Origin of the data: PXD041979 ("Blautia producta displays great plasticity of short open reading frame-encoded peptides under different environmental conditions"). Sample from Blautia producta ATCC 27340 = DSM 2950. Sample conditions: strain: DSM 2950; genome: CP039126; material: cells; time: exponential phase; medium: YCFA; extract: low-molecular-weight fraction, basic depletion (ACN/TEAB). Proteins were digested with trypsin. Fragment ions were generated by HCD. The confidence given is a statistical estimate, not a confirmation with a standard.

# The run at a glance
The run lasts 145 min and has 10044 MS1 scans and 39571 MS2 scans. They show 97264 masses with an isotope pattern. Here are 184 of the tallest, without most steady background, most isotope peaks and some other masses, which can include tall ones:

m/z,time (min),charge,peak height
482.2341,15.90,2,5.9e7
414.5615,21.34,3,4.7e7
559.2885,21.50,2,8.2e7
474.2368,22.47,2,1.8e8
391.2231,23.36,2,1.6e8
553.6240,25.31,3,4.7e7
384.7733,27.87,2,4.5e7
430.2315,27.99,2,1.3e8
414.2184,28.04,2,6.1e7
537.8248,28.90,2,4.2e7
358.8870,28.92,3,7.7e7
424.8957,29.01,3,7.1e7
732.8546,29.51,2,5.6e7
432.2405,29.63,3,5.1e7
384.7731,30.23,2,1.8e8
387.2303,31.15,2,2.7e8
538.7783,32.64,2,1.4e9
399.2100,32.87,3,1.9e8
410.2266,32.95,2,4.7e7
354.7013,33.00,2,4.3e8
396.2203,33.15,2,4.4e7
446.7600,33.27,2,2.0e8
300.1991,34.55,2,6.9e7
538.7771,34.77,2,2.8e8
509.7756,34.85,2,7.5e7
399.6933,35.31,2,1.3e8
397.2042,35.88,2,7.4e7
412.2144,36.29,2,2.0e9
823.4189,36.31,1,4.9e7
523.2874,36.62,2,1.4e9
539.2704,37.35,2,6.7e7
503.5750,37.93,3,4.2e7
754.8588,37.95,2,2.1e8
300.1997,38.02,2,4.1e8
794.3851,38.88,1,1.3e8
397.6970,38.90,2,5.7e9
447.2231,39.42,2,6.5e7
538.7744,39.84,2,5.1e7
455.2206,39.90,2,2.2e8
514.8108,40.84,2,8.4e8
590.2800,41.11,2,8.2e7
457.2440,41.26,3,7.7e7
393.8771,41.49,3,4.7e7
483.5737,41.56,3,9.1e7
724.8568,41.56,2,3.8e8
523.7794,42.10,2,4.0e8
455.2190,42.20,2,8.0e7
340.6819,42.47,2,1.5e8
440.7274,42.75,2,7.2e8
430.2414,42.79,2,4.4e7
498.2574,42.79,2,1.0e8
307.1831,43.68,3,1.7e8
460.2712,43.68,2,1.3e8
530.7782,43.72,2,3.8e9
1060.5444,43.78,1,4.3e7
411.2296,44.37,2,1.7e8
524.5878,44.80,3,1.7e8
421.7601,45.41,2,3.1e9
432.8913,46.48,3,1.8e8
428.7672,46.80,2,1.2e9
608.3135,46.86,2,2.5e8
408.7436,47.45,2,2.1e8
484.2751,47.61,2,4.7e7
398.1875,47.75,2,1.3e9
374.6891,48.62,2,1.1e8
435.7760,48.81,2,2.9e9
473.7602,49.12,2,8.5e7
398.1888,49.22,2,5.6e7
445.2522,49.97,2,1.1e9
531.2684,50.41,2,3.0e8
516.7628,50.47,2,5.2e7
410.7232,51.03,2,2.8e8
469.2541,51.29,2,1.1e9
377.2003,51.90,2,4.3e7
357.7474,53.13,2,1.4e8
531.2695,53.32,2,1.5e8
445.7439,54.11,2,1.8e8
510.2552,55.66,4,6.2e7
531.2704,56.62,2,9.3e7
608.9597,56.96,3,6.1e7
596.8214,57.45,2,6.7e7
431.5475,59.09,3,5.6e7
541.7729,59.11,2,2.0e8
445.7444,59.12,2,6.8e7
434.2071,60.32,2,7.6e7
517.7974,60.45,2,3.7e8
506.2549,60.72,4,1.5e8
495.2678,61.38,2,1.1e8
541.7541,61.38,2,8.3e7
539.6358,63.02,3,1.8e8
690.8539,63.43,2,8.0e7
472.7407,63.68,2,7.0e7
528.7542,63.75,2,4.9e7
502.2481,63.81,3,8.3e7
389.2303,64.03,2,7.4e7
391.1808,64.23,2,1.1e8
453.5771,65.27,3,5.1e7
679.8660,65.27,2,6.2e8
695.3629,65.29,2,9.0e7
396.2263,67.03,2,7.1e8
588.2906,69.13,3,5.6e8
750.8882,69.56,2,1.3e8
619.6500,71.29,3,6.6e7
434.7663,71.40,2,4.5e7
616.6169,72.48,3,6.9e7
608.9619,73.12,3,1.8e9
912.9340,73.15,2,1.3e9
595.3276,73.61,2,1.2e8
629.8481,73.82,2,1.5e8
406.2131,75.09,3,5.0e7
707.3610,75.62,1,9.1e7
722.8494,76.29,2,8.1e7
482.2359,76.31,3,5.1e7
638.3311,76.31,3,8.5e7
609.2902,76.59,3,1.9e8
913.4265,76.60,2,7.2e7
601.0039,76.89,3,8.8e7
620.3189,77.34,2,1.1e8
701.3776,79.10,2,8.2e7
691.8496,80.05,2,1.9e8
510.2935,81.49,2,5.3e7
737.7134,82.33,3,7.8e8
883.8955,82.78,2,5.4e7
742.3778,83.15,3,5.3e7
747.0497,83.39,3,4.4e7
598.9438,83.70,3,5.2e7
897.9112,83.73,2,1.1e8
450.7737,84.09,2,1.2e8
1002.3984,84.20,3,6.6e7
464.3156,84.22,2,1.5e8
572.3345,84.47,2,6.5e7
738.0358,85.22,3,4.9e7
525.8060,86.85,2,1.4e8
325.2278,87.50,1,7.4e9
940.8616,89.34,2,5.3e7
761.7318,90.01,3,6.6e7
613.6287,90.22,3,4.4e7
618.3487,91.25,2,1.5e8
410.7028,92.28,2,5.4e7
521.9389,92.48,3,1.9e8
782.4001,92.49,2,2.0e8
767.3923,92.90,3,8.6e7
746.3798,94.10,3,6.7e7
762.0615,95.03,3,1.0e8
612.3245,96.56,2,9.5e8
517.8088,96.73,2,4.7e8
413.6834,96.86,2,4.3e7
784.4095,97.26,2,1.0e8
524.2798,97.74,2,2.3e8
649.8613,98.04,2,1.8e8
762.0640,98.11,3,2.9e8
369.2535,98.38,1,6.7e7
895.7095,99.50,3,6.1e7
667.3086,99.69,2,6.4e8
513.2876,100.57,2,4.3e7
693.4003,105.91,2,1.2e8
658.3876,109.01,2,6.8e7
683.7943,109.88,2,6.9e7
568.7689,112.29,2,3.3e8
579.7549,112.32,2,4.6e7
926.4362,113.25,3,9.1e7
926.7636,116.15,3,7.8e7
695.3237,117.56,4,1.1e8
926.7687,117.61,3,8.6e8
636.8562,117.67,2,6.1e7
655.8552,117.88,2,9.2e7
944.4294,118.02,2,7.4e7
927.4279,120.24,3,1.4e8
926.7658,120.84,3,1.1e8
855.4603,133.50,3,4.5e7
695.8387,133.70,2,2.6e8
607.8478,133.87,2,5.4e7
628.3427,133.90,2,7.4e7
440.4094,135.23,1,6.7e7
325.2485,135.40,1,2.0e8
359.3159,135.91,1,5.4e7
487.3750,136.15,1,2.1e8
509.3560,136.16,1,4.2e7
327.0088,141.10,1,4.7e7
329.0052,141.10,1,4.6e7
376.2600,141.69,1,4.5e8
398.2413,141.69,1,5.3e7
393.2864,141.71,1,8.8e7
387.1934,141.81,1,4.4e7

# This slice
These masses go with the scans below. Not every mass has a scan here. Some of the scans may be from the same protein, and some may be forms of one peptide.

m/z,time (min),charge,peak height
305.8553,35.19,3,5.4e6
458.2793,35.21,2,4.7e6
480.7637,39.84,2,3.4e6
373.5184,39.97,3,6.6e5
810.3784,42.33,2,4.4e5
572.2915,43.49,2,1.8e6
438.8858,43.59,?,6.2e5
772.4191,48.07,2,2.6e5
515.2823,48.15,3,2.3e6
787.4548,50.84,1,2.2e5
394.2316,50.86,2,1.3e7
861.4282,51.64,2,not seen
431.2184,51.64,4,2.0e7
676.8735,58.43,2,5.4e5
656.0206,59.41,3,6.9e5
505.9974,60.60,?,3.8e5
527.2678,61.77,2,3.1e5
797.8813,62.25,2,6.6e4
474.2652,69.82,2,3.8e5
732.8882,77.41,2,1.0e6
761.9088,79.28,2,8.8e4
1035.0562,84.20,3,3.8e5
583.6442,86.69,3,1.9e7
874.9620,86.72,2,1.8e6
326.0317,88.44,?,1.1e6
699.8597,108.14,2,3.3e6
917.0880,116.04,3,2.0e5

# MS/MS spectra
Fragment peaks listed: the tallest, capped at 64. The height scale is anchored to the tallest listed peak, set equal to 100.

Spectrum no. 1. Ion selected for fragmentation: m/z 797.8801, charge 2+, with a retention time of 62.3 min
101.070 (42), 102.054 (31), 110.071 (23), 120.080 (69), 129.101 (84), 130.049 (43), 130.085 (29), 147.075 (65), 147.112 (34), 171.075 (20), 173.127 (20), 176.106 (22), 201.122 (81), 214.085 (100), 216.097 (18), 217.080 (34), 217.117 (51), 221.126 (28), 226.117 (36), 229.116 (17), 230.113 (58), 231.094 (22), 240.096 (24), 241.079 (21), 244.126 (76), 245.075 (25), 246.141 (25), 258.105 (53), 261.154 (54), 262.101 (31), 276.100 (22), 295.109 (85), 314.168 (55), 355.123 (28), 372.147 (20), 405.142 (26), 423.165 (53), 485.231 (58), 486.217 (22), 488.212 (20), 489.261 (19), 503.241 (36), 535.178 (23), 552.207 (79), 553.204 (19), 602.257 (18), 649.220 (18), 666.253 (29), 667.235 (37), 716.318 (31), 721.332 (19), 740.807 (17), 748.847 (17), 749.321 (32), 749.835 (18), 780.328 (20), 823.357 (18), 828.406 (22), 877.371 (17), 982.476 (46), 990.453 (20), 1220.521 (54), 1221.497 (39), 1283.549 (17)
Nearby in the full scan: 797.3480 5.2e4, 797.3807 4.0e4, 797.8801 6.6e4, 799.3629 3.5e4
Peak assignments: y1-H2O 129.101, y2-NH3 244.126, Imm-F 120.080, y2 261.154, b10 1220.521, y8 982.476, Imm-Q 101.070, y1 147.112, b6 749.321, Imm-E 102.054, y1-NH3 130.085, a2 221.126, Imm-H 110.071, y7-NH3 828.406, b8 990.453, y4 489.261, b10-NH3 2+ 602.257, b7 877.371
Putative peptide: FTSEFHQLDDINK via the M+1 peak
How sure: confident, 99%
Other contenders: none in contention
Source protein: DUF1657 domain-containing protein (GXM18_18395, A0ABX6JAW9)

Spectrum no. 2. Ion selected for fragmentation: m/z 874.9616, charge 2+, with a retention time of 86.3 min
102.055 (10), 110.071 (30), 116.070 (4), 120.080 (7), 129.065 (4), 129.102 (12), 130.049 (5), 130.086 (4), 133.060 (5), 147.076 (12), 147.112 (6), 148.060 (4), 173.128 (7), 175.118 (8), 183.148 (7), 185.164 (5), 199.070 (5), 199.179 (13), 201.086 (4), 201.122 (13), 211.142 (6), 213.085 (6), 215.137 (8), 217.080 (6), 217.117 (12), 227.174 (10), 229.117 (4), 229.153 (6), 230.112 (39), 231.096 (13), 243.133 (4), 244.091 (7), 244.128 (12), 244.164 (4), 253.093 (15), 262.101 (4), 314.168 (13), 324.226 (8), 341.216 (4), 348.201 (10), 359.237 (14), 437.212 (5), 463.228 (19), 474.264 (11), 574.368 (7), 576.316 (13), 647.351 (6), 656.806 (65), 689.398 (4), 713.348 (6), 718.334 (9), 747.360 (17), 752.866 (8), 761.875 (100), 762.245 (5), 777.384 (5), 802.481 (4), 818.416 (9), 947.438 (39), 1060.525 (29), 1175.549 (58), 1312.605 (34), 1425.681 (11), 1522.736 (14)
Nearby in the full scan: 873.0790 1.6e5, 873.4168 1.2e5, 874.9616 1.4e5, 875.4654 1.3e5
Peak assignments: y14 2+ 761.875, y12 2+ 656.806, y11 1175.549, y9 947.438, y12 1312.605, Imm-H 110.071, y10 1060.525, int PLHD 463.228, y7 747.360, int HD 253.093, y14 1522.736, y3 359.237, int DL-CO 201.122, int LAE 314.168, a2 199.179, y13 1425.681, y4 474.264, b2 227.174, int PLH 348.201, Imm-E 102.055, y15 2+ 818.416, y14-H2O 2+ 752.866, b3 324.226, y1 175.118, int LP-CO 183.148, b5 574.368, y13 2+ 713.348, int LP 211.142, int PLHDLA 647.351, int ES 217.080, int ES-H2O 199.070, int HDLA 437.212, b7 802.481, int AE 201.086, int DL 229.117, b6 689.398
Putative peptide: LLPLHDLAESADDIAR
How sure: confident, 99%
Other contenders: none in contention
Source protein: DUF1657 domain-containing protein (GXM18_18395, A0ABX6JAW9)

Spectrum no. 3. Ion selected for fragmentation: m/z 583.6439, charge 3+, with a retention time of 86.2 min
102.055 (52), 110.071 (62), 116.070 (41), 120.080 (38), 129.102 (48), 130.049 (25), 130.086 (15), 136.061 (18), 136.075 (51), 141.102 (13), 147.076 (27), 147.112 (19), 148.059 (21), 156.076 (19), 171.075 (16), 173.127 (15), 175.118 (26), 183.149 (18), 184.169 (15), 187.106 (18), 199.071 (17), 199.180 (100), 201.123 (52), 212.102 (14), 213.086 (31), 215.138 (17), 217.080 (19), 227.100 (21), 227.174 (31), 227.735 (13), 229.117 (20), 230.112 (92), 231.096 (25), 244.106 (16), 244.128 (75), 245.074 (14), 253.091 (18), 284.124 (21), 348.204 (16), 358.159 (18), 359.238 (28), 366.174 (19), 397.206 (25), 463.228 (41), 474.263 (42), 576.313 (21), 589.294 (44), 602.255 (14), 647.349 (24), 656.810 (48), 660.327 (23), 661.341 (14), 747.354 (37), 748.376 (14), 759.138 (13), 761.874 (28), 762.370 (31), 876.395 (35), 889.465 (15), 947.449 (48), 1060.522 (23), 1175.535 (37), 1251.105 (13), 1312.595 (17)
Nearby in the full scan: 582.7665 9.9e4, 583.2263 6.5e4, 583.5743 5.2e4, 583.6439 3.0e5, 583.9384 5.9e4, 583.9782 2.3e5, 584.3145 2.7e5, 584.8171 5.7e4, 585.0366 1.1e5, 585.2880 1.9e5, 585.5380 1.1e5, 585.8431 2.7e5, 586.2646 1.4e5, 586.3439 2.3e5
Same neutral mass as scan 2, in a different charge state and at about the same time. Recurring here: that scan's y4, y7, y9, y10, y11, y12, y12 2+ and y14 2+.
Peak assignments: a2 199.180, Imm-H 110.071, Imm-E 102.055, y12 2+ 656.810, y9 947.449, y5 589.294, y4 474.263, int PLHD 463.228, y7 747.354, y11 1175.535, y8 876.395, y14 2+ isotope 762.370, b2 227.174, y3 359.238, y14 2+ 761.874, y1 175.118, int PLHDLA 647.349, y6 660.327, y10 1060.522, int PLHDL 576.313, int LHD 366.174, y12 1312.595, int PLH 348.204
Putative peptide: LLPLHDLAESADDIAR
How sure: confident, 99%
Other contenders: none in contention
Source protein: DUF1657 domain-containing protein (GXM18_18395, A0ABX6JAW9)

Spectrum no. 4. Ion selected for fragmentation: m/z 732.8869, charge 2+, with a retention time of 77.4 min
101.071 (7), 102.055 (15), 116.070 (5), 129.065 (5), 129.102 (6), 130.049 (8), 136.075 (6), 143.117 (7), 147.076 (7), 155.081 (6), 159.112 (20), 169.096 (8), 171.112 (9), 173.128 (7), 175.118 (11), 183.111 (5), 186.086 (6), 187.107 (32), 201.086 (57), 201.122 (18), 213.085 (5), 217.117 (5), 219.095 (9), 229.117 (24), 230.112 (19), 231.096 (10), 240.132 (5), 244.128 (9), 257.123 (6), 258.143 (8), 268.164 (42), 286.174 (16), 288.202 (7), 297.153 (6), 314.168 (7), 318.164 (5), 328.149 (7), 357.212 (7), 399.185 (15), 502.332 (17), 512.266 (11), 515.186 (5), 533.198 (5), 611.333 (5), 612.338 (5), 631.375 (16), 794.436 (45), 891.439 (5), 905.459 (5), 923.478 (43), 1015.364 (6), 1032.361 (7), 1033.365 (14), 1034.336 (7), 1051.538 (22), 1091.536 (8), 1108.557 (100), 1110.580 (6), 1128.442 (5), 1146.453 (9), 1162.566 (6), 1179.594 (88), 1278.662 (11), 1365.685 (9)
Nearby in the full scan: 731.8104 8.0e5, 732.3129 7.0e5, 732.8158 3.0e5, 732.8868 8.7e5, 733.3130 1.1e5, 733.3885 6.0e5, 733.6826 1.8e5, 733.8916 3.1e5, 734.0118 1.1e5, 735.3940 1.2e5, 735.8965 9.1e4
Peak assignments: y9 1108.557, y10 1179.594, y6 794.436, y7 923.478, b3-H2O 268.164, b2 187.107, y8 1051.538, a2 159.112, y4 502.332, b3 286.174, y5 631.375, Imm-E 102.055, y1 175.118, y11 1278.662, int ET 231.096, y12 1365.685, int VA 171.112, int SVA 258.143, y9-NH3 1091.536, b2-H2O 169.096, y2 288.202, int VA-CO 143.117, b4 357.212, Imm-Q 101.071, int GQ 186.086, int AGQ 257.123, Imm-Y 136.075, y10-NH3 1162.566, int SVA-H2O 240.132, int ET-H2O 213.085, y7-H2O 905.459, int AG 129.065
Putative peptide: VSVAGQEYETLLR
How sure: confident, 99%
Other contenders: none in contention
Source protein: MurNAc-LAA domain-containing protein (GXM18_26185, A0ABX6JIL0)

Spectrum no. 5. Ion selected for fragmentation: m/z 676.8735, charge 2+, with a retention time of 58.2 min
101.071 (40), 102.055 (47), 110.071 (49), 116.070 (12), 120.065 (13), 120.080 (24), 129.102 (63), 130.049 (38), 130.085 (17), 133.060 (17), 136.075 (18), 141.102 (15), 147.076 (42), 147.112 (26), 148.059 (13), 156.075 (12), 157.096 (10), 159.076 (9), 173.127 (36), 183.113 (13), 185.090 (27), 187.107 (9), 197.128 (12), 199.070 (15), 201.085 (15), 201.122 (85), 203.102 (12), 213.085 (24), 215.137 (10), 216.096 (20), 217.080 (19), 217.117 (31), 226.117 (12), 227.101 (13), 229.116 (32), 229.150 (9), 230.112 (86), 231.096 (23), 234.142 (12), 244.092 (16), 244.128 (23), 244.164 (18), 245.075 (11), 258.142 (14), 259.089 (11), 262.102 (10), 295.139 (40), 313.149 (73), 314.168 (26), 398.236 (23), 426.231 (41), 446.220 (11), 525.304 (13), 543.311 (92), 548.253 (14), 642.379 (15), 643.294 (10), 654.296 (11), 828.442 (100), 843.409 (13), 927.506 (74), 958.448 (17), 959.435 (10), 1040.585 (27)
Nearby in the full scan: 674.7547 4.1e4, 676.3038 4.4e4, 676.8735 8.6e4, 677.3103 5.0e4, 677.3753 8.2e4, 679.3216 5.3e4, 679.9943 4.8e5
Peak assignments: y8 828.442, y5 543.311, y9 927.506, b3 313.149, y1-H2O 129.102, Imm-E 102.055, b4 426.231, Imm-Q 101.071, b3-H2O 295.139, b2 185.090, y10 1040.585, y1 147.112, a4 398.236, y1-NH3 130.085, y6 642.379, y2-H2O 258.142, b5 525.304, a2 157.096
Putative peptide: PSQIVGEVPAVEK
How sure: confident, 99%
Other contenders: none in contention
Source protein: V-type ATP synthase subunit I (GXM18_12060, A0ABX6JBU6)

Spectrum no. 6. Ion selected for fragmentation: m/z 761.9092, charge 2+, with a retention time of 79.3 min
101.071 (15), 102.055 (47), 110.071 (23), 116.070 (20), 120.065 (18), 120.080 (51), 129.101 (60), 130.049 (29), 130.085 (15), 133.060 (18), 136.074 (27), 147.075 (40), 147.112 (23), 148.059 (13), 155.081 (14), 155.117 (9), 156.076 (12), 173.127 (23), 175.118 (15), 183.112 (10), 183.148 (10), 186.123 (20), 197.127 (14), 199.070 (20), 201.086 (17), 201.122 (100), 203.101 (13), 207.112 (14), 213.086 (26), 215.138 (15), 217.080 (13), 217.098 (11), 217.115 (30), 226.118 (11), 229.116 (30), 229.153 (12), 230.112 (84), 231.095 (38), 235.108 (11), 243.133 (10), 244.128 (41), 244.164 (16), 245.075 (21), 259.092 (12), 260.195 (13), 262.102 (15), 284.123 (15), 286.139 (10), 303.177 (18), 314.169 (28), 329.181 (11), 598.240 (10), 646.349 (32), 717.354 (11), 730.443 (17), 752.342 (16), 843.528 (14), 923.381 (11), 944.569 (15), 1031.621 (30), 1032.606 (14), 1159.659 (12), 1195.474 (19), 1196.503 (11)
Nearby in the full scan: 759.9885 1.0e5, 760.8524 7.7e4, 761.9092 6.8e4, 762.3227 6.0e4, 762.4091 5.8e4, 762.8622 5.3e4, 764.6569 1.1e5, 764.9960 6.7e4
Peak assignments: y1-H2O 129.101, Imm-F 120.080, Imm-E 102.055, y9 1031.621, y1 147.112, y6 730.443, y1-NH3 130.085, y8 944.569, Imm-Q 101.071, a2 207.112, y7 843.528, y2 260.195, y11 1159.659, b2-H2O 217.098, b2 235.108
Putative peptide: FSEGASTITQQLLK
How sure: confident, 98%
Other contenders: none in contention
Source protein: Penicillin-binding protein 1A (GXM18_24470, A0ABX6JDV4)

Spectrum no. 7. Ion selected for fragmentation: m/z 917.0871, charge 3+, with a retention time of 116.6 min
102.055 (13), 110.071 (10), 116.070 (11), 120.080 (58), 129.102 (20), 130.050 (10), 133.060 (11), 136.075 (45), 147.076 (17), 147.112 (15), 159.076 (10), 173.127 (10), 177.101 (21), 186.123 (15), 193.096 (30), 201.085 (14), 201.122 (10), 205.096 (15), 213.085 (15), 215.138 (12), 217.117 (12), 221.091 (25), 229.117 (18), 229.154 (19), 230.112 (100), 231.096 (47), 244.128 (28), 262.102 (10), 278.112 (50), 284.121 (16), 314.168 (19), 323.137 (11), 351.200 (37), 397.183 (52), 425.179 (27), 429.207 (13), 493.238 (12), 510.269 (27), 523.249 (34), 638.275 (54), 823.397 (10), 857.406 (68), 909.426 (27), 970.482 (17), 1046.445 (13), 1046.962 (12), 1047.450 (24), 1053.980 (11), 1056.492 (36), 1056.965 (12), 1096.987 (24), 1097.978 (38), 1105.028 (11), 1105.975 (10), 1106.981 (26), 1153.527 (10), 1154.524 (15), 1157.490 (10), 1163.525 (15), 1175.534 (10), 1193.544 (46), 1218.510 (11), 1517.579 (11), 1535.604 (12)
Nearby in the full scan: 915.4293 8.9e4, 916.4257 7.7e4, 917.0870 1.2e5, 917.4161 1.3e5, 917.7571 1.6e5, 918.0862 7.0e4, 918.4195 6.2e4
Peak assignments: none
Putative peptide: no confident match

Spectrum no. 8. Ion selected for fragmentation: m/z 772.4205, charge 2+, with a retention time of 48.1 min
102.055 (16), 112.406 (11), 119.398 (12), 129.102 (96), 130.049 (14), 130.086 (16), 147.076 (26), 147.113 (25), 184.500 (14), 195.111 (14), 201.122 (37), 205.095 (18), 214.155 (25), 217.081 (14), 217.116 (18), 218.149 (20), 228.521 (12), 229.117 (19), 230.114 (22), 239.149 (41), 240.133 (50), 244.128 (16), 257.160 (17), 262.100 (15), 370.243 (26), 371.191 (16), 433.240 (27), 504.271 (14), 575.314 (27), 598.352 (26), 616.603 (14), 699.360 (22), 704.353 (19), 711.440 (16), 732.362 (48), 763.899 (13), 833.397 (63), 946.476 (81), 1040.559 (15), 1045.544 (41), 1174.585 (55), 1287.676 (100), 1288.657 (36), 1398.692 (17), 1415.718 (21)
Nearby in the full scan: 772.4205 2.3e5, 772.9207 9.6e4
Peak assignments: y12 1287.676, y1-H2O 129.102, y9 946.476, y8 833.397, y11 1174.585, b2-NH3 240.133, y10 1045.544, b2-H2O 239.149, y2-NH3 201.122, y6 575.314, y4 433.240, b5 598.352, b3 370.243, y1 147.113, b13 2+ 699.360, y13 1415.718, y2 218.149, y7 704.353, int EV 229.117, y13-NH3 1398.692, b2 257.160, y1-NH3 130.086, Imm-E 102.055, b6 711.440, int QIE 371.191, b9 1040.559, y5 504.271, precursor-NH3 2+ 763.899
Putative peptide: KQIEVIEEAANTAK
How sure: confident, 99%
Other contenders: none in contention
Source protein: DUF1657 domain-containing protein (GXM18_18395, A0ABX6JAW9)

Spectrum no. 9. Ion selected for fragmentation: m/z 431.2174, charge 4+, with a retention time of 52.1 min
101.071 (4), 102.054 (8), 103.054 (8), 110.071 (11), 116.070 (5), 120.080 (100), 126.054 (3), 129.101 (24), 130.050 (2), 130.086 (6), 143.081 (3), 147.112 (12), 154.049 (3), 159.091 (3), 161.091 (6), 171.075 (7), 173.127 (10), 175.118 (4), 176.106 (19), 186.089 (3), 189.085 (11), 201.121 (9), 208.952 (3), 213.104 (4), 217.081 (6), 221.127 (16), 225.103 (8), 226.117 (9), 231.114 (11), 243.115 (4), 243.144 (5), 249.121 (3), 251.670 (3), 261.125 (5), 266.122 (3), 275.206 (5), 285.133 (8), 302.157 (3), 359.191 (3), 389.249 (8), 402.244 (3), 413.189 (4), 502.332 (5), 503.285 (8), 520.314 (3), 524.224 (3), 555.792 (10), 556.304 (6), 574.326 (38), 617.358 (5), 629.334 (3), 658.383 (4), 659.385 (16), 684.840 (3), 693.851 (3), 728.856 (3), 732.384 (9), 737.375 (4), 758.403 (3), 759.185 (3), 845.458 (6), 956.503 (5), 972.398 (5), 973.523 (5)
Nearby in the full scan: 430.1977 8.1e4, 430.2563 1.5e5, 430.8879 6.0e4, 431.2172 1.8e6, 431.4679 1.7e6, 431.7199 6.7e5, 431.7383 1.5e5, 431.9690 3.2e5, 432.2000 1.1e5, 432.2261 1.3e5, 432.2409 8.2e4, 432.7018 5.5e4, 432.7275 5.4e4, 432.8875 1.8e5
Peak assignments: Imm-F 120.080, y1-H2O 129.101, a2 221.127, y1 147.112, Imm-H 110.071, b2-H2O 231.114, int TS 189.085, y9 2+ 555.792, y6 732.384, y3 389.249, int FH 285.133, Imm-E 102.054, int TS-H2O 171.075, int TS-CO 161.091, y1-NH3 130.086, y7 845.458, int SE 217.081, int NK 243.144, y8-NH3 956.503, y4 502.332, y5 617.358, y8 973.523, y2 275.206, int FHQ 413.189, y12 2+ 737.375, Imm-Q 101.071, y11-H2O 2+ 684.840, b2 249.121, y10 2+ 629.334, y11 2+ 693.851, int HQ 266.122, y12-NH3 2+ 728.856, y4 2+ 251.670
Putative peptide: FTSEFHQLDDINKK
How sure: confident, 99%
Other contenders: none in contention
Source protein: DUF1657 domain-containing protein (GXM18_18395, A0ABX6JAW9)

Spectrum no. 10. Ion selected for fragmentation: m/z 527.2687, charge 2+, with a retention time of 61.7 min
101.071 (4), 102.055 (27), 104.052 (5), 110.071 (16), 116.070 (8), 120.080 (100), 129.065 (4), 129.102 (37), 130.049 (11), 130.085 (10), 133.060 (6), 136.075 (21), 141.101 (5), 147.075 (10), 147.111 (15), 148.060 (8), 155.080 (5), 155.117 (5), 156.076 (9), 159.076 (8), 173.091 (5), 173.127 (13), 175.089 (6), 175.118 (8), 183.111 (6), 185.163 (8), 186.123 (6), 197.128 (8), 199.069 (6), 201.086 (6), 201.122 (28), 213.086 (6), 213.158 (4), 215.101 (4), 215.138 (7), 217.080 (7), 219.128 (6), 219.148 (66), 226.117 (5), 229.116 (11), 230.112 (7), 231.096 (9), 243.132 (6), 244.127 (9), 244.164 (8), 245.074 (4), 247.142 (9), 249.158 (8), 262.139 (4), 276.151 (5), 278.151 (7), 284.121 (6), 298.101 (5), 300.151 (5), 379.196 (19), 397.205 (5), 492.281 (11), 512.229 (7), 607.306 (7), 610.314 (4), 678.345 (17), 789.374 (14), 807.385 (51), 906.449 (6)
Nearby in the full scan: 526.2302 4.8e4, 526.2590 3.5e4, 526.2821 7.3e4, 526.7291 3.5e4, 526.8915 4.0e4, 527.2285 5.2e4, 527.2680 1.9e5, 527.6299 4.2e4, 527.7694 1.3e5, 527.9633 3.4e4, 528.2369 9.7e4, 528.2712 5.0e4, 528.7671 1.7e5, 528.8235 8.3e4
Peak assignments: Imm-F 120.080, a2 219.148, y7 807.385, y1-H2O 129.102, int VE-CO 201.122, Imm-E 102.055, y3 379.196, y6 678.345, y1 147.111, y7-H2O 789.374, int VE 229.116, y4 492.281, y1-NH3 130.085, b2 247.142, int IT-H2O 197.128, y5 607.306, y2 278.151, int IT 215.138, int EA 201.086, y8 906.449, int EA-CO 173.091, int VEA 300.151, Imm-M 104.052
Putative peptide: FVEADITMK
How sure: confident, 99%
Other contenders: none in contention
Source protein: MurNAc-LAA domain-containing protein (GXM18_26185, A0ABX6JIL0)

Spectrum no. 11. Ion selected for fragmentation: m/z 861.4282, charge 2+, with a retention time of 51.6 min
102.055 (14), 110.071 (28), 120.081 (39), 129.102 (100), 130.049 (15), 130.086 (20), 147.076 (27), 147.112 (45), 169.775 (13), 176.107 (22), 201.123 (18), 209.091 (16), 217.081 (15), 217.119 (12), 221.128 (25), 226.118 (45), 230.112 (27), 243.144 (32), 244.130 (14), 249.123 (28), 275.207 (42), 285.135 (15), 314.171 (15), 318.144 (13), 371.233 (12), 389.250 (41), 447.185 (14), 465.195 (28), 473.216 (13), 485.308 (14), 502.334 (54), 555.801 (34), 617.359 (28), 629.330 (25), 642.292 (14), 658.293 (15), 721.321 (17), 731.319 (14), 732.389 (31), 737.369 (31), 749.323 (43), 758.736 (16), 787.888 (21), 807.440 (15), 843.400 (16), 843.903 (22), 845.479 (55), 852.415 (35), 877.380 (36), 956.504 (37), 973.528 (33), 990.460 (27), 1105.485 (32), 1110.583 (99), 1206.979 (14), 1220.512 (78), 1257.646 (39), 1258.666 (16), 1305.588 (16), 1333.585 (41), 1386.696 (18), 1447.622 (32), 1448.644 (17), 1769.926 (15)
Same neutral mass as scan 9, at another charge. Recurring here: that scan's y3, y4, y5, y6, y8, y9 2+, y10 2+ and y12 2+.
Peak assignments: y1-H2O 129.102, y9 1110.583, b10 1220.512, y7 845.479, y4 502.334, y1 147.112, b6 749.323, y2 275.207, b11 1333.585, y3 389.250, y10 1257.646, Imm-F 120.081, y8-NH3 956.504, b7 877.380, precursor-H2O 2+ 852.415, y9 2+ 555.801, y8 973.528, int NK 243.144, b9 1105.485, b12 1447.622, y6 732.389, y12 2+ 737.369, Imm-H 110.071, y5 617.359, b2 249.123, b4 465.195, b8 990.460, a2 221.128, y10 2+ 629.330, y13 2+ 787.888, y1-NH3 130.086, y11 1386.696, b11-H2O 2+ 658.293, int SE 217.081, int FH 285.135, b4-H2O 447.185, y4-NH3 485.308, Imm-E 102.055, b6-H2O 731.319, b3-H2O 318.144
Putative peptide: FTSEFHQLDDINKK
How sure: confident, 99%
Other contenders: none in contention
Source protein: DUF1657 domain-containing protein (GXM18_18395, A0ABX6JAW9)

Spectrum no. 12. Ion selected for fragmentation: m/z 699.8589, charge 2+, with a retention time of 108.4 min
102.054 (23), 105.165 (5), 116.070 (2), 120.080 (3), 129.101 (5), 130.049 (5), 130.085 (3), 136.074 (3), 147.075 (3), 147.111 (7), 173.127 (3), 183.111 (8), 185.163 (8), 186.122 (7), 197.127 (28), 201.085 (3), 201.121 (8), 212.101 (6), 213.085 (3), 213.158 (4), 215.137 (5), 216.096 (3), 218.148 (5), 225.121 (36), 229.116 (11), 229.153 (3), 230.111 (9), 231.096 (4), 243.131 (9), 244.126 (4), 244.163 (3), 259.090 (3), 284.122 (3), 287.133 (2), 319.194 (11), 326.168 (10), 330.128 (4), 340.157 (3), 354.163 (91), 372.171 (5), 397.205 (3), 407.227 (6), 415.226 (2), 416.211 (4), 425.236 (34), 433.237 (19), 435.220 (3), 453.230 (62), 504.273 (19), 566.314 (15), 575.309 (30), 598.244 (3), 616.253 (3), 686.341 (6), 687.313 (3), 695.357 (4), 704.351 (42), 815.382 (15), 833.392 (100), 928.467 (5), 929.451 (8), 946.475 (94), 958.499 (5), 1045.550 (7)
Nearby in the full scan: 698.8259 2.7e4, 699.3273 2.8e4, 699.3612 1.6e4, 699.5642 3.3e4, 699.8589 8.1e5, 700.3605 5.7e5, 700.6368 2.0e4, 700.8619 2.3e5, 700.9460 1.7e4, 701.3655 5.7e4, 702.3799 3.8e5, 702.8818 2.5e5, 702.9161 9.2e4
Compared with scan 8, the neutral mass is about 145.12 Da lighter. Recurring here: that scan's y2, y4, y5, y6, y7, y8, y9 and y10. Shifted by that mass: scan 8's b3 to 225.121 (b2 here), b5 to 453.230 (b4 here), b6 to 566.314 (b5 here).
Peak assignments: y8 833.392, y9 946.475, b3 354.163, b4 453.230, y7 704.351, b2 225.121, a4 425.236, y6 575.309, a2 197.127, Imm-E 102.054, y5 504.273, y4 433.237, y8-H2O 815.382, b5 566.314, y3 319.194, int EV 229.116, a3 326.168, int IE 243.131, y2-NH3 201.121, int VI-CO 185.163, y9-NH3 929.451, y1 147.111, y10 1045.550, y7-H2O 686.341, y9-H2O 928.467, y2 218.148, int IEE 372.171, y1-H2O 129.101, int IE-CO 215.137, b6 695.357, int EE-CO 231.096, y4-NH3 416.211, int VI 213.158, int EEA 330.128, int EE 259.090, b4-H2O 435.220, int EA 201.085, y1-NH3 130.085, int NT 216.096, int ANT 287.133, y4-H2O 415.226
Putative peptide: [-17.0265]-QIEVIEEAANTAK
How sure: confident, 99%
Other contenders: none in contention
Source protein: DUF1657 domain-containing protein (GXM18_18395, A0ABX6JAW9)

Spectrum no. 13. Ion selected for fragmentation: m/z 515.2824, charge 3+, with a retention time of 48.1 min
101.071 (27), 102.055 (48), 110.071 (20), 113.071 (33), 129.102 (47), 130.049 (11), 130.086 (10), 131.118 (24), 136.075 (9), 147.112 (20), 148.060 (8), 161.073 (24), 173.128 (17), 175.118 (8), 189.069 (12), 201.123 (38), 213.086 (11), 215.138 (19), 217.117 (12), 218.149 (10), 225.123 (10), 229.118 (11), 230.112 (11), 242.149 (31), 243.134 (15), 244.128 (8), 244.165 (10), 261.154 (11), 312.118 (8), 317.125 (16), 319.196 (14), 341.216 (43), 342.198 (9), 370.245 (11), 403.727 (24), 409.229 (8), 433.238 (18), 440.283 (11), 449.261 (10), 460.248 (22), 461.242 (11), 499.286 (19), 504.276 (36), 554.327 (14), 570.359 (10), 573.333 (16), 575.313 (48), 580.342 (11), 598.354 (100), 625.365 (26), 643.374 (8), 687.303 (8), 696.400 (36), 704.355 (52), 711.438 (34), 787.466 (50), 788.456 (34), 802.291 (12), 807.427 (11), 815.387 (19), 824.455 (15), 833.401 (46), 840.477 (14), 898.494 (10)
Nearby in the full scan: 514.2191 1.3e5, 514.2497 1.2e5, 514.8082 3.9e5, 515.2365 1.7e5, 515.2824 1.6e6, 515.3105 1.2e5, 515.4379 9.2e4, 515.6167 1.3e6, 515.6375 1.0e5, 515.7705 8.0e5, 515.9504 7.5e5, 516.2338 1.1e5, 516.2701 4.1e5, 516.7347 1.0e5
Same neutral mass as scan 8, in a different charge state and at about the same time. Recurring here: scan 8's b6, y1, y2, y4, y5, y6, y7 and y8.
Peak assignments: b5 598.354, y7 704.355, y6 575.313, Imm-E 102.055, y1-H2O 129.102, y8 833.401, y2-NH3 201.123, y5 504.276, b6 711.438, Imm-Q 101.071, y1 147.112, y8-H2O 815.387, b4 499.286, y4 433.238, y3 319.196, b7 840.477, b5-H2O 580.342, b3 370.245, y2 218.149, a5 570.359, y1-NH3 130.086, int IEV 342.198, y5-NH3 2+ 244.128
Putative peptide: KQIEVIEEAANTAK
How sure: confident, 99%
Other contenders: none in contention
Source protein: DUF1657 domain-containing protein (GXM18_18395, A0ABX6JAW9)

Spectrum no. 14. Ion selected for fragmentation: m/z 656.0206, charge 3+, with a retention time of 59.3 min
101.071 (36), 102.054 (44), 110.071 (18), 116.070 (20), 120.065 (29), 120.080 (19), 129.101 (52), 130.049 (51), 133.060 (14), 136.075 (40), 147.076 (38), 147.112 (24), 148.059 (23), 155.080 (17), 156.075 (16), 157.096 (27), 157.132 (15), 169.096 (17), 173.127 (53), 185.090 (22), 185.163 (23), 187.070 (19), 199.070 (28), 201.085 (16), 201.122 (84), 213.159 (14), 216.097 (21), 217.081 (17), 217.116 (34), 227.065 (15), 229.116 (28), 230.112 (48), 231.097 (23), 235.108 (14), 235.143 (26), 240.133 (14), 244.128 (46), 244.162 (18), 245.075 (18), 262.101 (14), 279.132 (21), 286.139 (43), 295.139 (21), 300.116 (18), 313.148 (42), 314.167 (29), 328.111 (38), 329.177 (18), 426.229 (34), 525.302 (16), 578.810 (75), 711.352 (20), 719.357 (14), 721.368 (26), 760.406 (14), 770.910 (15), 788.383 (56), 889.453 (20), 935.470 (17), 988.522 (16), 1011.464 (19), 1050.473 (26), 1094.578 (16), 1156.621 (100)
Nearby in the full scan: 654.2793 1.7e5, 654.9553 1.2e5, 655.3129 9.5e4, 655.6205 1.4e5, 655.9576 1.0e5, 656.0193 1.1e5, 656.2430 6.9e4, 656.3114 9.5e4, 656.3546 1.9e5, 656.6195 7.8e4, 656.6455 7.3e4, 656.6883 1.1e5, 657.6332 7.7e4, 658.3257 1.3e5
Relative to scan 5, the neutral mass is about 613.31 Da heavier. Recurring here: scan 5's b2, b3, b4, b5 and y1. Shifted by that mass: scan 5's y5 to 1156.621 (y10 here).
Peak assignments: y10 1156.621, y10 2+ 578.810, y1-H2O 129.101, Imm-E 102.054, int VGE 286.139, b3 313.148, Imm-Q 101.071, b4 426.229, a2 157.096, y13 2+ 721.368, y1 147.112, b2 185.090, b3-H2O 295.139, y7 889.453, b7 711.352, int SQI 329.177, y8 988.522, b5 525.302, y14 2+ 770.910, y6 760.406
Putative peptide: PSQIVGEVPAVEKENLEK
How sure: confident, 99%
Other contenders: none in contention
Source protein: V-type ATP synthase subunit I (GXM18_12060, A0ABX6JBU6)

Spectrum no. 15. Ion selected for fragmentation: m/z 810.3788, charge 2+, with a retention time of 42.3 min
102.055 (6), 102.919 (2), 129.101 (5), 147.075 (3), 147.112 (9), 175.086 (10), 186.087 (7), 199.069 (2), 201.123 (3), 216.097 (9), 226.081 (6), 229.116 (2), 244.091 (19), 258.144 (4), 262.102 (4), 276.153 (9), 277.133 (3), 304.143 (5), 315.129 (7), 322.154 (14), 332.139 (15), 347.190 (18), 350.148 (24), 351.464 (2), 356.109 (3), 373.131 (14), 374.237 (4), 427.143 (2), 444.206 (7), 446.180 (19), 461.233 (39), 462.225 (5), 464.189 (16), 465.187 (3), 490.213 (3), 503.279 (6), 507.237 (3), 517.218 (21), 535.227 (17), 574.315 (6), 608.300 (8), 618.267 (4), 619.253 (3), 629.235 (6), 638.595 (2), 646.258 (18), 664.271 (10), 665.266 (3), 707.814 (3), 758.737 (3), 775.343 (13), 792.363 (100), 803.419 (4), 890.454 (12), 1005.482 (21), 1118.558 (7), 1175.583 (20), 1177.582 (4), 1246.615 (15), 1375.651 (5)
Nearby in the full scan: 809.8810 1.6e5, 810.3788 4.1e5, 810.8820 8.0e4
Peak assignments: y9 1005.482, y11 1175.583, b2 244.091, y12 1246.615, b3 373.131, y8 890.454, y1 147.112, a2 216.097, y10 1118.558, int LDSQ 444.206, y5 574.315, Imm-E 102.055, b2-H2O 226.081, y4 503.279, y13 1375.651, y1-H2O 129.101, y3 374.237, y7 803.419, b3-NH3 356.109, b4-NH3 427.143
Putative peptide: NEEAGLDSQTAEQVK via the M+1 peak
How sure: confident, 99%
Other contenders: none in contention
Source protein: MurNAc-LAA domain-containing protein (GXM18_26185, A0ABX6JIL0)

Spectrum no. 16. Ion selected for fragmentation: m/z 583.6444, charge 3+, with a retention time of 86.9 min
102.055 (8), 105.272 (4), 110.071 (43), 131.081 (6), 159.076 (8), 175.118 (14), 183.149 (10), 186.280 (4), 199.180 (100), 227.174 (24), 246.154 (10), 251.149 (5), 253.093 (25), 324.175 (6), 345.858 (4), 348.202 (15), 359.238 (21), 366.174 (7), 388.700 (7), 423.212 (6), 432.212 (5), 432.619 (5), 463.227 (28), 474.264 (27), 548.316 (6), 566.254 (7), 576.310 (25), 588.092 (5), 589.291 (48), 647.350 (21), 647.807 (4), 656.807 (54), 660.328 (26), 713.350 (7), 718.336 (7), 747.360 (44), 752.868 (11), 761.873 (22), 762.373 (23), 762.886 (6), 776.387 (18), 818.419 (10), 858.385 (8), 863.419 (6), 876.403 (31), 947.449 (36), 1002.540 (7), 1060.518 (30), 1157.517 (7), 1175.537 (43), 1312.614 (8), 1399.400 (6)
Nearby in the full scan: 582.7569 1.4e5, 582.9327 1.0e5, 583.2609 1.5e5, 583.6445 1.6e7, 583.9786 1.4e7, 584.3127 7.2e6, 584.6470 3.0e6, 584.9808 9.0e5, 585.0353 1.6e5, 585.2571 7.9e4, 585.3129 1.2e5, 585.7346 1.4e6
The same precursor as scan 3. Recurring here: that scan's y7, y8, y9, y10, y11, y12, y12 2+ and y14 2+.
Peak assignments: a2 199.180, y12 2+ 656.807, y5 589.291, y7 747.360, y11 1175.537, Imm-H 110.071, y9 947.449, y8 876.403, y10 1060.518, int PLHD 463.227, y4 474.264, y6 660.328, int HD 253.093, int PLHDL 576.310, b2 227.174, y14 2+ isotope 762.373, y14 2+ 761.873, int PLHDLA 647.350, y3 359.238, int PLH 348.202, y1 175.118, y14-H2O 2+ 752.868, y15 2+ 818.419, y2 246.154, y12 1312.614, y8-H2O 858.385, int SA 159.076, Imm-E 102.055, int LHD 366.174, y13 2+ 713.350, int SA-CO 131.081, int LH 251.149, y12-H2O 2+ 647.807
Putative peptide: LLPLHDLAESADDIAR
How sure: confident, 99%
Other contenders: none in contention
Source protein: DUF1657 domain-containing protein (GXM18_18395, A0ABX6JAW9)

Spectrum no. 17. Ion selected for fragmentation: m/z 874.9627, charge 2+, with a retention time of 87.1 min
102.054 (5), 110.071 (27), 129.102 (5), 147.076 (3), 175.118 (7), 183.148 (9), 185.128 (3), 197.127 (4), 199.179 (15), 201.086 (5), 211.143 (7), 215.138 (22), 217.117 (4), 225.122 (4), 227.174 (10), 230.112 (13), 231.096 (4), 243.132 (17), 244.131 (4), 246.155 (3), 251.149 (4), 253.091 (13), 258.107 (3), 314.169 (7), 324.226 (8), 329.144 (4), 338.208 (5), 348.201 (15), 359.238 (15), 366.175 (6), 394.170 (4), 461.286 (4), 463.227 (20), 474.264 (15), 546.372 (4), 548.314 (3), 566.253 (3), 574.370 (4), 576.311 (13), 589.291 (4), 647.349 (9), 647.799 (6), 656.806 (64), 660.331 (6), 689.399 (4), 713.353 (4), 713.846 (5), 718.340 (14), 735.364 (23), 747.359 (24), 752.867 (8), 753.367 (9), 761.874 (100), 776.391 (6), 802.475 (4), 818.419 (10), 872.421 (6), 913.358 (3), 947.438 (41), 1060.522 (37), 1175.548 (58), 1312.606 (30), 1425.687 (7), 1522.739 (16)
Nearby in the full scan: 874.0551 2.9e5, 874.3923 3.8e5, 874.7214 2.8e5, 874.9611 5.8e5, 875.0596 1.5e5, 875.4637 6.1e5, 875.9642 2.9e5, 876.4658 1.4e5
Same neutral mass as scan 16, at another charge and at about the same time. The peaks in common include that scan's y9, y10, y11, y12, y12 2+, y13 2+, y14 2+ and y15 2+.
Peak assignments: y14 2+ 761.874, y12 2+ 656.806, y11 1175.548, y9 947.438, y10 1060.522, y12 1312.606, Imm-H 110.071, y7 747.359, int PLHD 463.227, y14 1522.739, y3 359.238, int PLH 348.201, a2 199.179, y4 474.264, int PLHDL 576.311, int HD 253.091, y15 2+ 818.419, b2 227.174, y14-NH3 2+ 753.367, int LP-CO 183.148, int PLHDLA 647.349, b3 324.226, y14-H2O 2+ 752.867, y1 175.118, int LP 211.143, y13 1425.687, int LAE 314.169, int LHD 366.175, y6 660.331, y12-H2O 2+ 647.799, int AE 201.086, Imm-E 102.054, y13 2+ 713.353, a5 546.372, b6 689.399, y5 589.291, int LH 251.149, int LPLH 461.286, b5 574.370, b7 802.475, int LA 185.128, y2 246.155
Putative peptide: LLPLHDLAESADDIAR
How sure: confident, 99%
Other contenders: none in contention
Source protein: DUF1657 domain-containing protein (GXM18_18395, A0ABX6JAW9)

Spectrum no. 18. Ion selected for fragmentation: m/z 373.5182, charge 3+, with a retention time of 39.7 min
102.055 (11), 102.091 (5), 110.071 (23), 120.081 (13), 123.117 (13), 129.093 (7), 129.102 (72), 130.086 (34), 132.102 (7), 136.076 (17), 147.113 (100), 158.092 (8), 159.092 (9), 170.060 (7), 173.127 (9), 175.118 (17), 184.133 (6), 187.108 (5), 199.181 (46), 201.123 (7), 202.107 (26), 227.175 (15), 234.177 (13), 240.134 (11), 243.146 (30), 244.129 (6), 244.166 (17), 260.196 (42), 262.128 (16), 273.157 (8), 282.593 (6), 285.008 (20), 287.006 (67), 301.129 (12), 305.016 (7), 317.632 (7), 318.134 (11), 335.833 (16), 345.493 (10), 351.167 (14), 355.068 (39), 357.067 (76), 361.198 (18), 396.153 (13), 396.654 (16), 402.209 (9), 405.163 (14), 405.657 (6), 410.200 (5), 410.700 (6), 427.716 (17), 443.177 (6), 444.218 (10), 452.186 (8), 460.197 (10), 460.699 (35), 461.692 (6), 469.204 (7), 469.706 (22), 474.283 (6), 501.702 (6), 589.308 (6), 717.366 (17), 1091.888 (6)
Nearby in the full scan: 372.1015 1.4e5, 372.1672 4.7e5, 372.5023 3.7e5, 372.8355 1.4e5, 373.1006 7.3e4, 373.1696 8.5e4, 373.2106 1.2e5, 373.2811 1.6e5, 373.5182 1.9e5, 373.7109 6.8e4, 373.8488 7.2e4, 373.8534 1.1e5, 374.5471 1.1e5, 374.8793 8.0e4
Peak assignments: Imm-H 110.071, y2 361.198, y6 2+ 427.716, y1 175.118, y5 717.366, Imm-Y 136.076, Imm-W 159.092, y1-NH3 158.092, y3 474.283, y4 589.308
Putative peptide: TYHQDLWR
How sure: probable, 90%
Other contenders: none in contention
Source protein: Penicillin-binding protein 1A (GXM18_24470, A0ABX6JDV4)

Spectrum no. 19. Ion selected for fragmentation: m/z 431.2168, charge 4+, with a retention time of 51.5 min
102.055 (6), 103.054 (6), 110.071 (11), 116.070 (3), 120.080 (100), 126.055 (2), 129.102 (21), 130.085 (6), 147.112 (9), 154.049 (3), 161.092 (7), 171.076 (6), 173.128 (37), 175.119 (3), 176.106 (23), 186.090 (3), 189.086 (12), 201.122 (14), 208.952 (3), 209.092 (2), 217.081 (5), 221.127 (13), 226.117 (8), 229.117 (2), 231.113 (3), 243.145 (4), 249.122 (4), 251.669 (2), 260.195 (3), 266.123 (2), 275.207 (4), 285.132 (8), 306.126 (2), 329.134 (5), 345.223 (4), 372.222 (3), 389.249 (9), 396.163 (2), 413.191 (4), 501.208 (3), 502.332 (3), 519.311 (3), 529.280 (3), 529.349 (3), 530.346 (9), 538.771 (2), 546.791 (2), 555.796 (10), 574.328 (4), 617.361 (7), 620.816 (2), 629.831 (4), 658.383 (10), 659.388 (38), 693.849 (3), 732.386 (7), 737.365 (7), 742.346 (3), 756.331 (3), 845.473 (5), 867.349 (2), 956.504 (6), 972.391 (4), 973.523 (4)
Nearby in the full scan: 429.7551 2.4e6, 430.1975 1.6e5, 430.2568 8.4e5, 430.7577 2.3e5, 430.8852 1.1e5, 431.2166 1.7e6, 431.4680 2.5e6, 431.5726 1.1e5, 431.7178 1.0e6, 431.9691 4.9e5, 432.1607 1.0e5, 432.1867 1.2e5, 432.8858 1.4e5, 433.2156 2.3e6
Same precursor as scan 9. Recurring here: scan 9's y4 2+, y5, y6, y7, y8, y9 2+, y11 2+ and y12 2+.
Peak assignments: Imm-F 120.080, y1-H2O 129.102, int LD-CO 201.122, a2 221.127, int TS 189.086, Imm-H 110.071, y9 2+ 555.796, y3 389.249, y1 147.112, int FH 285.132, y5 617.361, y6 732.386, int TS-CO 161.092, y12 2+ 737.365, int TS-H2O 171.076, y8-NH3 956.504, y1-NH3 130.085, Imm-E 102.055, y7 845.473, int SE 217.081, int NK 243.145, y8 973.523, int FHQ 413.191, b2 249.122, y2 275.207, y11 2+ 693.849, y4 502.332, int SEFH 501.208, y3-NH3 372.222, b2-H2O 231.113, int LD 229.117, int HQ 266.123, y10-NH3 2+ 620.816, y4 2+ 251.669, y9-H2O 2+ 546.791
Putative peptide: FTSEFHQLDDINKK
How sure: confident, 99%
Other contenders: none in contention
Source protein: DUF1657 domain-containing protein (GXM18_18395, A0ABX6JAW9)

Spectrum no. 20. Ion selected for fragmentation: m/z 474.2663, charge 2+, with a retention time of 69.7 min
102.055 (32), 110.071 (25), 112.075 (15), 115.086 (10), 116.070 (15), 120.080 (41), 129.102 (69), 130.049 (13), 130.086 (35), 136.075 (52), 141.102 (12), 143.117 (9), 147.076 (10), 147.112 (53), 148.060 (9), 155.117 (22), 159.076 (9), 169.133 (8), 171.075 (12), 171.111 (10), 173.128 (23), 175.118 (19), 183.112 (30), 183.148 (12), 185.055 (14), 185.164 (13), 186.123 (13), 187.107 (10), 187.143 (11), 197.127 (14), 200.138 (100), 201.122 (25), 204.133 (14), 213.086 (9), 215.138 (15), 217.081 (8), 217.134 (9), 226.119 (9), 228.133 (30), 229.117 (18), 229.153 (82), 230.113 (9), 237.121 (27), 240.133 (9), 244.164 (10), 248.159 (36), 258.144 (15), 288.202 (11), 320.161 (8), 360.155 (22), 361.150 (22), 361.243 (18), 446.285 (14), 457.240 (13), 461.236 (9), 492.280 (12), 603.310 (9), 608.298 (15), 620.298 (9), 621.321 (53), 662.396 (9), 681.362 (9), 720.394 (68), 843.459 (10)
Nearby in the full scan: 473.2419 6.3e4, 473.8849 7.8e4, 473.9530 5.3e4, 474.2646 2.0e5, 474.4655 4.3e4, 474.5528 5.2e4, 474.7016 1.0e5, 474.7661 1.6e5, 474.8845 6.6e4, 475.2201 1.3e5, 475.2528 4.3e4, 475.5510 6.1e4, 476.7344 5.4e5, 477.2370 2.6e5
Peak assignments: a2 200.138, y1-H2O 129.102, y6 720.394, y1 147.112, y5 621.321, y2 248.159, y1-NH3 130.086, Imm-E 102.055, b2 228.133, int VEM 360.155, y3 361.243, y4 492.280, y5-H2O 603.310
Putative peptide: NLVEMITK
How sure: confident, 99%
Other contenders: none in contention
Source protein: MurNAc-LAA domain-containing protein (GXM18_26185, A0ABX6JIL0)

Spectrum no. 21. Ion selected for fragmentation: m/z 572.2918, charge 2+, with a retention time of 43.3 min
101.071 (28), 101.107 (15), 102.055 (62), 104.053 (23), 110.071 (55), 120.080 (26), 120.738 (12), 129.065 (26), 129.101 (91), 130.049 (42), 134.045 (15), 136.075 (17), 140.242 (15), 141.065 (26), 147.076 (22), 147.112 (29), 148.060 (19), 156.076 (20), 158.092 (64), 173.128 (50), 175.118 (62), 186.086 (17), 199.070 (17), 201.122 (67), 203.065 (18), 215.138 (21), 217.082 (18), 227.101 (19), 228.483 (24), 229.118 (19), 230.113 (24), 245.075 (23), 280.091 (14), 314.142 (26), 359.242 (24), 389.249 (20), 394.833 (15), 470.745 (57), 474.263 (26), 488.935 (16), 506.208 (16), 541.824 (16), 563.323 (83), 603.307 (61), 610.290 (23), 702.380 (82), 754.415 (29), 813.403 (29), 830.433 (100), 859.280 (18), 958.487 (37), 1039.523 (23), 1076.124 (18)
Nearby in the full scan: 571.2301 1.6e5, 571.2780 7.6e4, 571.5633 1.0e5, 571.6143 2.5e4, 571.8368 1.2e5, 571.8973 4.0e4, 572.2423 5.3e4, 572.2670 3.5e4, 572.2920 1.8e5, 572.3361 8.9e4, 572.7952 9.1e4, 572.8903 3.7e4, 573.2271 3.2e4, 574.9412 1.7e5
Peak assignments: y7 830.433, y6 702.380, a2 158.092, Imm-E 102.055, y1 175.118, y5 603.307, y8-H2O 2+ 470.745, y8 958.487, y7-NH3 813.403, Imm-Q 101.071, b3 314.142, y4 474.263, y3 359.242, b2 186.086
Putative peptide: NAQQVEDALR
How sure: confident, 99%
Other contenders: none in contention
Source protein: V-type ATP synthase subunit I (GXM18_12060, A0ABX6JBU6)

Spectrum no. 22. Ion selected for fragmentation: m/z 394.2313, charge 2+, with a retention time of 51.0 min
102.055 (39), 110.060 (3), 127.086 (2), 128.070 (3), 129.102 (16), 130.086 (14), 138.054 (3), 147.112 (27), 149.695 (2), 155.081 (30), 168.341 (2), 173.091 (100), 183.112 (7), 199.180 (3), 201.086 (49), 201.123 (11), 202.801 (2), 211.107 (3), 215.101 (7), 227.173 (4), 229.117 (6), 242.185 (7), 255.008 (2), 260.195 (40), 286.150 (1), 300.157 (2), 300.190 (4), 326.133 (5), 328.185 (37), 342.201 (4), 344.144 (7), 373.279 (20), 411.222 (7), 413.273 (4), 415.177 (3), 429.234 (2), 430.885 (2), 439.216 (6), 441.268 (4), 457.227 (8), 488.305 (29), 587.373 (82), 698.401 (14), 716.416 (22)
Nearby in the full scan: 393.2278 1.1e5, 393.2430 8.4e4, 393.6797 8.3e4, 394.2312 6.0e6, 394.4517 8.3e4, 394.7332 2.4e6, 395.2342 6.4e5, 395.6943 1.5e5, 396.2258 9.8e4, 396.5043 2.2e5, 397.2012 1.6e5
Peak assignments: a2 173.091, y5 587.373, b2 201.086, y2 260.195, Imm-E 102.055, int VDI 328.185, y4 488.305, y1 147.112, y6 716.416, y3 373.279, y1-H2O 129.102, y1-NH3 130.086, y6-H2O 698.401, int EV-CO 201.123, int EVDI 457.227, int VD 215.101, int EVD 344.144, y2-H2O 242.185, int EV 229.117, int EVD-H2O 326.133, int DIL 342.201, int VDIL 441.268, int IL 227.173, b4 415.177, int IL-CO 199.180, int EV-H2O 211.107, b3 300.157
Putative peptide: AEVDILK
How sure: confident, 99%
Other contenders: none in contention
Source protein: DUF1657 domain-containing protein (GXM18_18395, A0ABX6JAW9)

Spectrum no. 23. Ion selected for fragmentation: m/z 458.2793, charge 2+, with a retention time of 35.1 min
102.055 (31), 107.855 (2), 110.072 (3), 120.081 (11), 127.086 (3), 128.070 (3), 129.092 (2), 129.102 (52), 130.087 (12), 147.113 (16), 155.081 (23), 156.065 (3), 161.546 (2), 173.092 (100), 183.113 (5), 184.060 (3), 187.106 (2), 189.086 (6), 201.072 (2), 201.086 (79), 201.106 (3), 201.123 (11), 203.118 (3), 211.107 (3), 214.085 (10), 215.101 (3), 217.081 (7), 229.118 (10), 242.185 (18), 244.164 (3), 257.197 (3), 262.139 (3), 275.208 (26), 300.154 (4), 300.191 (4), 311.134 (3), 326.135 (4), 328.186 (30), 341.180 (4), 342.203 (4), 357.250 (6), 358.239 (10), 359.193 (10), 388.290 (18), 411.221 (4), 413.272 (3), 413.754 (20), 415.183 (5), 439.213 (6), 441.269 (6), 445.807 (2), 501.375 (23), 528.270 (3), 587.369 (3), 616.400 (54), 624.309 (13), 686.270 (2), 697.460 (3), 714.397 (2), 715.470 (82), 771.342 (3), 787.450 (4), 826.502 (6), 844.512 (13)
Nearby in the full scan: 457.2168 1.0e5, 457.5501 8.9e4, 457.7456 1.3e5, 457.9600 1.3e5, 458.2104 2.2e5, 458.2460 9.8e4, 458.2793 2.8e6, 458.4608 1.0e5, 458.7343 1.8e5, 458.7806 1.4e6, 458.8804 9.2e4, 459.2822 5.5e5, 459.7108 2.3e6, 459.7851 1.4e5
Compared with scan 22, this peptide measures about 128.10 Da heavier. Shared peaks include scan 22's b2, b3, b4 and y1. Shifted by that mass: scan 22's y2 to 388.290 (y3 here), y3 to 501.375 (y4 here), y4 to 616.400 (y5 here), y5 to 715.470 (y6 here), y6 to 844.512 (y7 here).
Peak assignments: a2 173.092, y6 715.470, b2 201.086, y5 616.400, y1-H2O 129.102, Imm-E 102.055, int VDI 328.186, y2 275.208, y4 501.375, y7-H2O 2+ 413.754, y3 388.290, int LK 242.185, y1 147.113, y7 844.512, y1-NH3 130.087, int EV-CO 201.123, y6 2+ 358.239, int EV 229.118, int VDIL 441.269, y7-H2O 826.502, b4 415.183, y5-NH3 2+ 300.191, int DIL 342.203, b3 300.154, y6-H2O 697.460, int VD 215.101, int EV-H2O 211.107, b5 528.270, y2-H2O 257.197, int VD-CO 187.106
Putative peptide: AEVDILKK
How sure: confident, 99%
Other contenders: none in contention
Source protein: DUF1657 domain-containing protein (GXM18_18395, A0ABX6JAW9)

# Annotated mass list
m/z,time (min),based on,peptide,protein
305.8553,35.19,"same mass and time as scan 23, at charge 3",AEVDILKK,DUF1657 domain-containing protein (A0ABX6JAW9)
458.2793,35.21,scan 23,AEVDILKK,DUF1657 domain-containing protein (A0ABX6JAW9)
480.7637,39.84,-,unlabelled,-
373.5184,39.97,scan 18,TYHQDLWR,Penicillin-binding protein 1A (A0ABX6JDV4)
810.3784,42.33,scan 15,NEEAGLDSQTAEQVK via the M+1 peak,MurNAc-LAA domain-containing protein (A0ABX6JIL0)
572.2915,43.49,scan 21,NAQQVEDALR,V-type ATP synthase subunit I (A0ABX6JBU6)
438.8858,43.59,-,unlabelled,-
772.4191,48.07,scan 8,KQIEVIEEAANTAK,DUF1657 domain-containing protein (A0ABX6JAW9)
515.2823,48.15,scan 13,KQIEVIEEAANTAK,DUF1657 domain-containing protein (A0ABX6JAW9)
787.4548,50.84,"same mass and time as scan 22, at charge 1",AEVDILK,DUF1657 domain-containing protein (A0ABX6JAW9)
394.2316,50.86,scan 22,AEVDILK,DUF1657 domain-containing protein (A0ABX6JAW9)
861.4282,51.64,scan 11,FTSEFHQLDDINKK,DUF1657 domain-containing protein (A0ABX6JAW9)
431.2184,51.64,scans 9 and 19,FTSEFHQLDDINKK,DUF1657 domain-containing protein (A0ABX6JAW9)
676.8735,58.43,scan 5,PSQIVGEVPAVEK,V-type ATP synthase subunit I (A0ABX6JBU6)
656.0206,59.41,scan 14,PSQIVGEVPAVEKENLEK,V-type ATP synthase subunit I (A0ABX6JBU6)
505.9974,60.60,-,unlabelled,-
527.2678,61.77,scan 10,FVEADITMK,MurNAc-LAA domain-containing protein (A0ABX6JIL0)
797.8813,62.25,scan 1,FTSEFHQLDDINK via the M+1 peak,DUF1657 domain-containing protein (A0ABX6JAW9)
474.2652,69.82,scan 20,NLVEMITK,MurNAc-LAA domain-containing protein (A0ABX6JIL0)
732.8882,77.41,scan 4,VSVAGQEYETLLR,MurNAc-LAA domain-containing protein (A0ABX6JIL0)
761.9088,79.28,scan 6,FSEGASTITQQLLK,Penicillin-binding protein 1A (A0ABX6JDV4)
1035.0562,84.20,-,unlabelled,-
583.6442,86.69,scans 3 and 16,LLPLHDLAESADDIAR,DUF1657 domain-containing protein (A0ABX6JAW9)
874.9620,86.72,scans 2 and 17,LLPLHDLAESADDIAR,DUF1657 domain-containing protein (A0ABX6JAW9)
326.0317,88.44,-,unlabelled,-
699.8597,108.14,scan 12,[-17.0265]-QIEVIEEAANTAK,DUF1657 domain-containing protein (A0ABX6JAW9)
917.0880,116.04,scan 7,unlabelled,-

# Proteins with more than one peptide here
- Scans 1, 2, 3, 8, 9, 11, 12, 13, 16, 17, 19, 22 and 23: 7 peptides of DUF1657 domain-containing protein (GXM18_18395, A0ABX6JAW9). These scans cover residues 7-36 and 40-60 of its 67 residues.
- Scans 4, 10, 15 and 20: 4 peptides of MurNAc-LAA domain-containing protein (GXM18_26185, A0ABX6JIL0). These scans cover residues 187-199, 223-237, 326-334 and 1083-1090 of its 1094 residues.
- Scans 5, 14 and 21: 3 peptides of V-type ATP synthase subunit I (GXM18_12060, A0ABX6JBU6). These scans cover residues 205-214 and 221-238 of its 678 residues.
- Scans 6 and 18: 2 peptides of Penicillin-binding protein 1A (GXM18_24470, A0ABX6JDV4). These scans cover residues 144-157 and 716-723 of its 867 residues.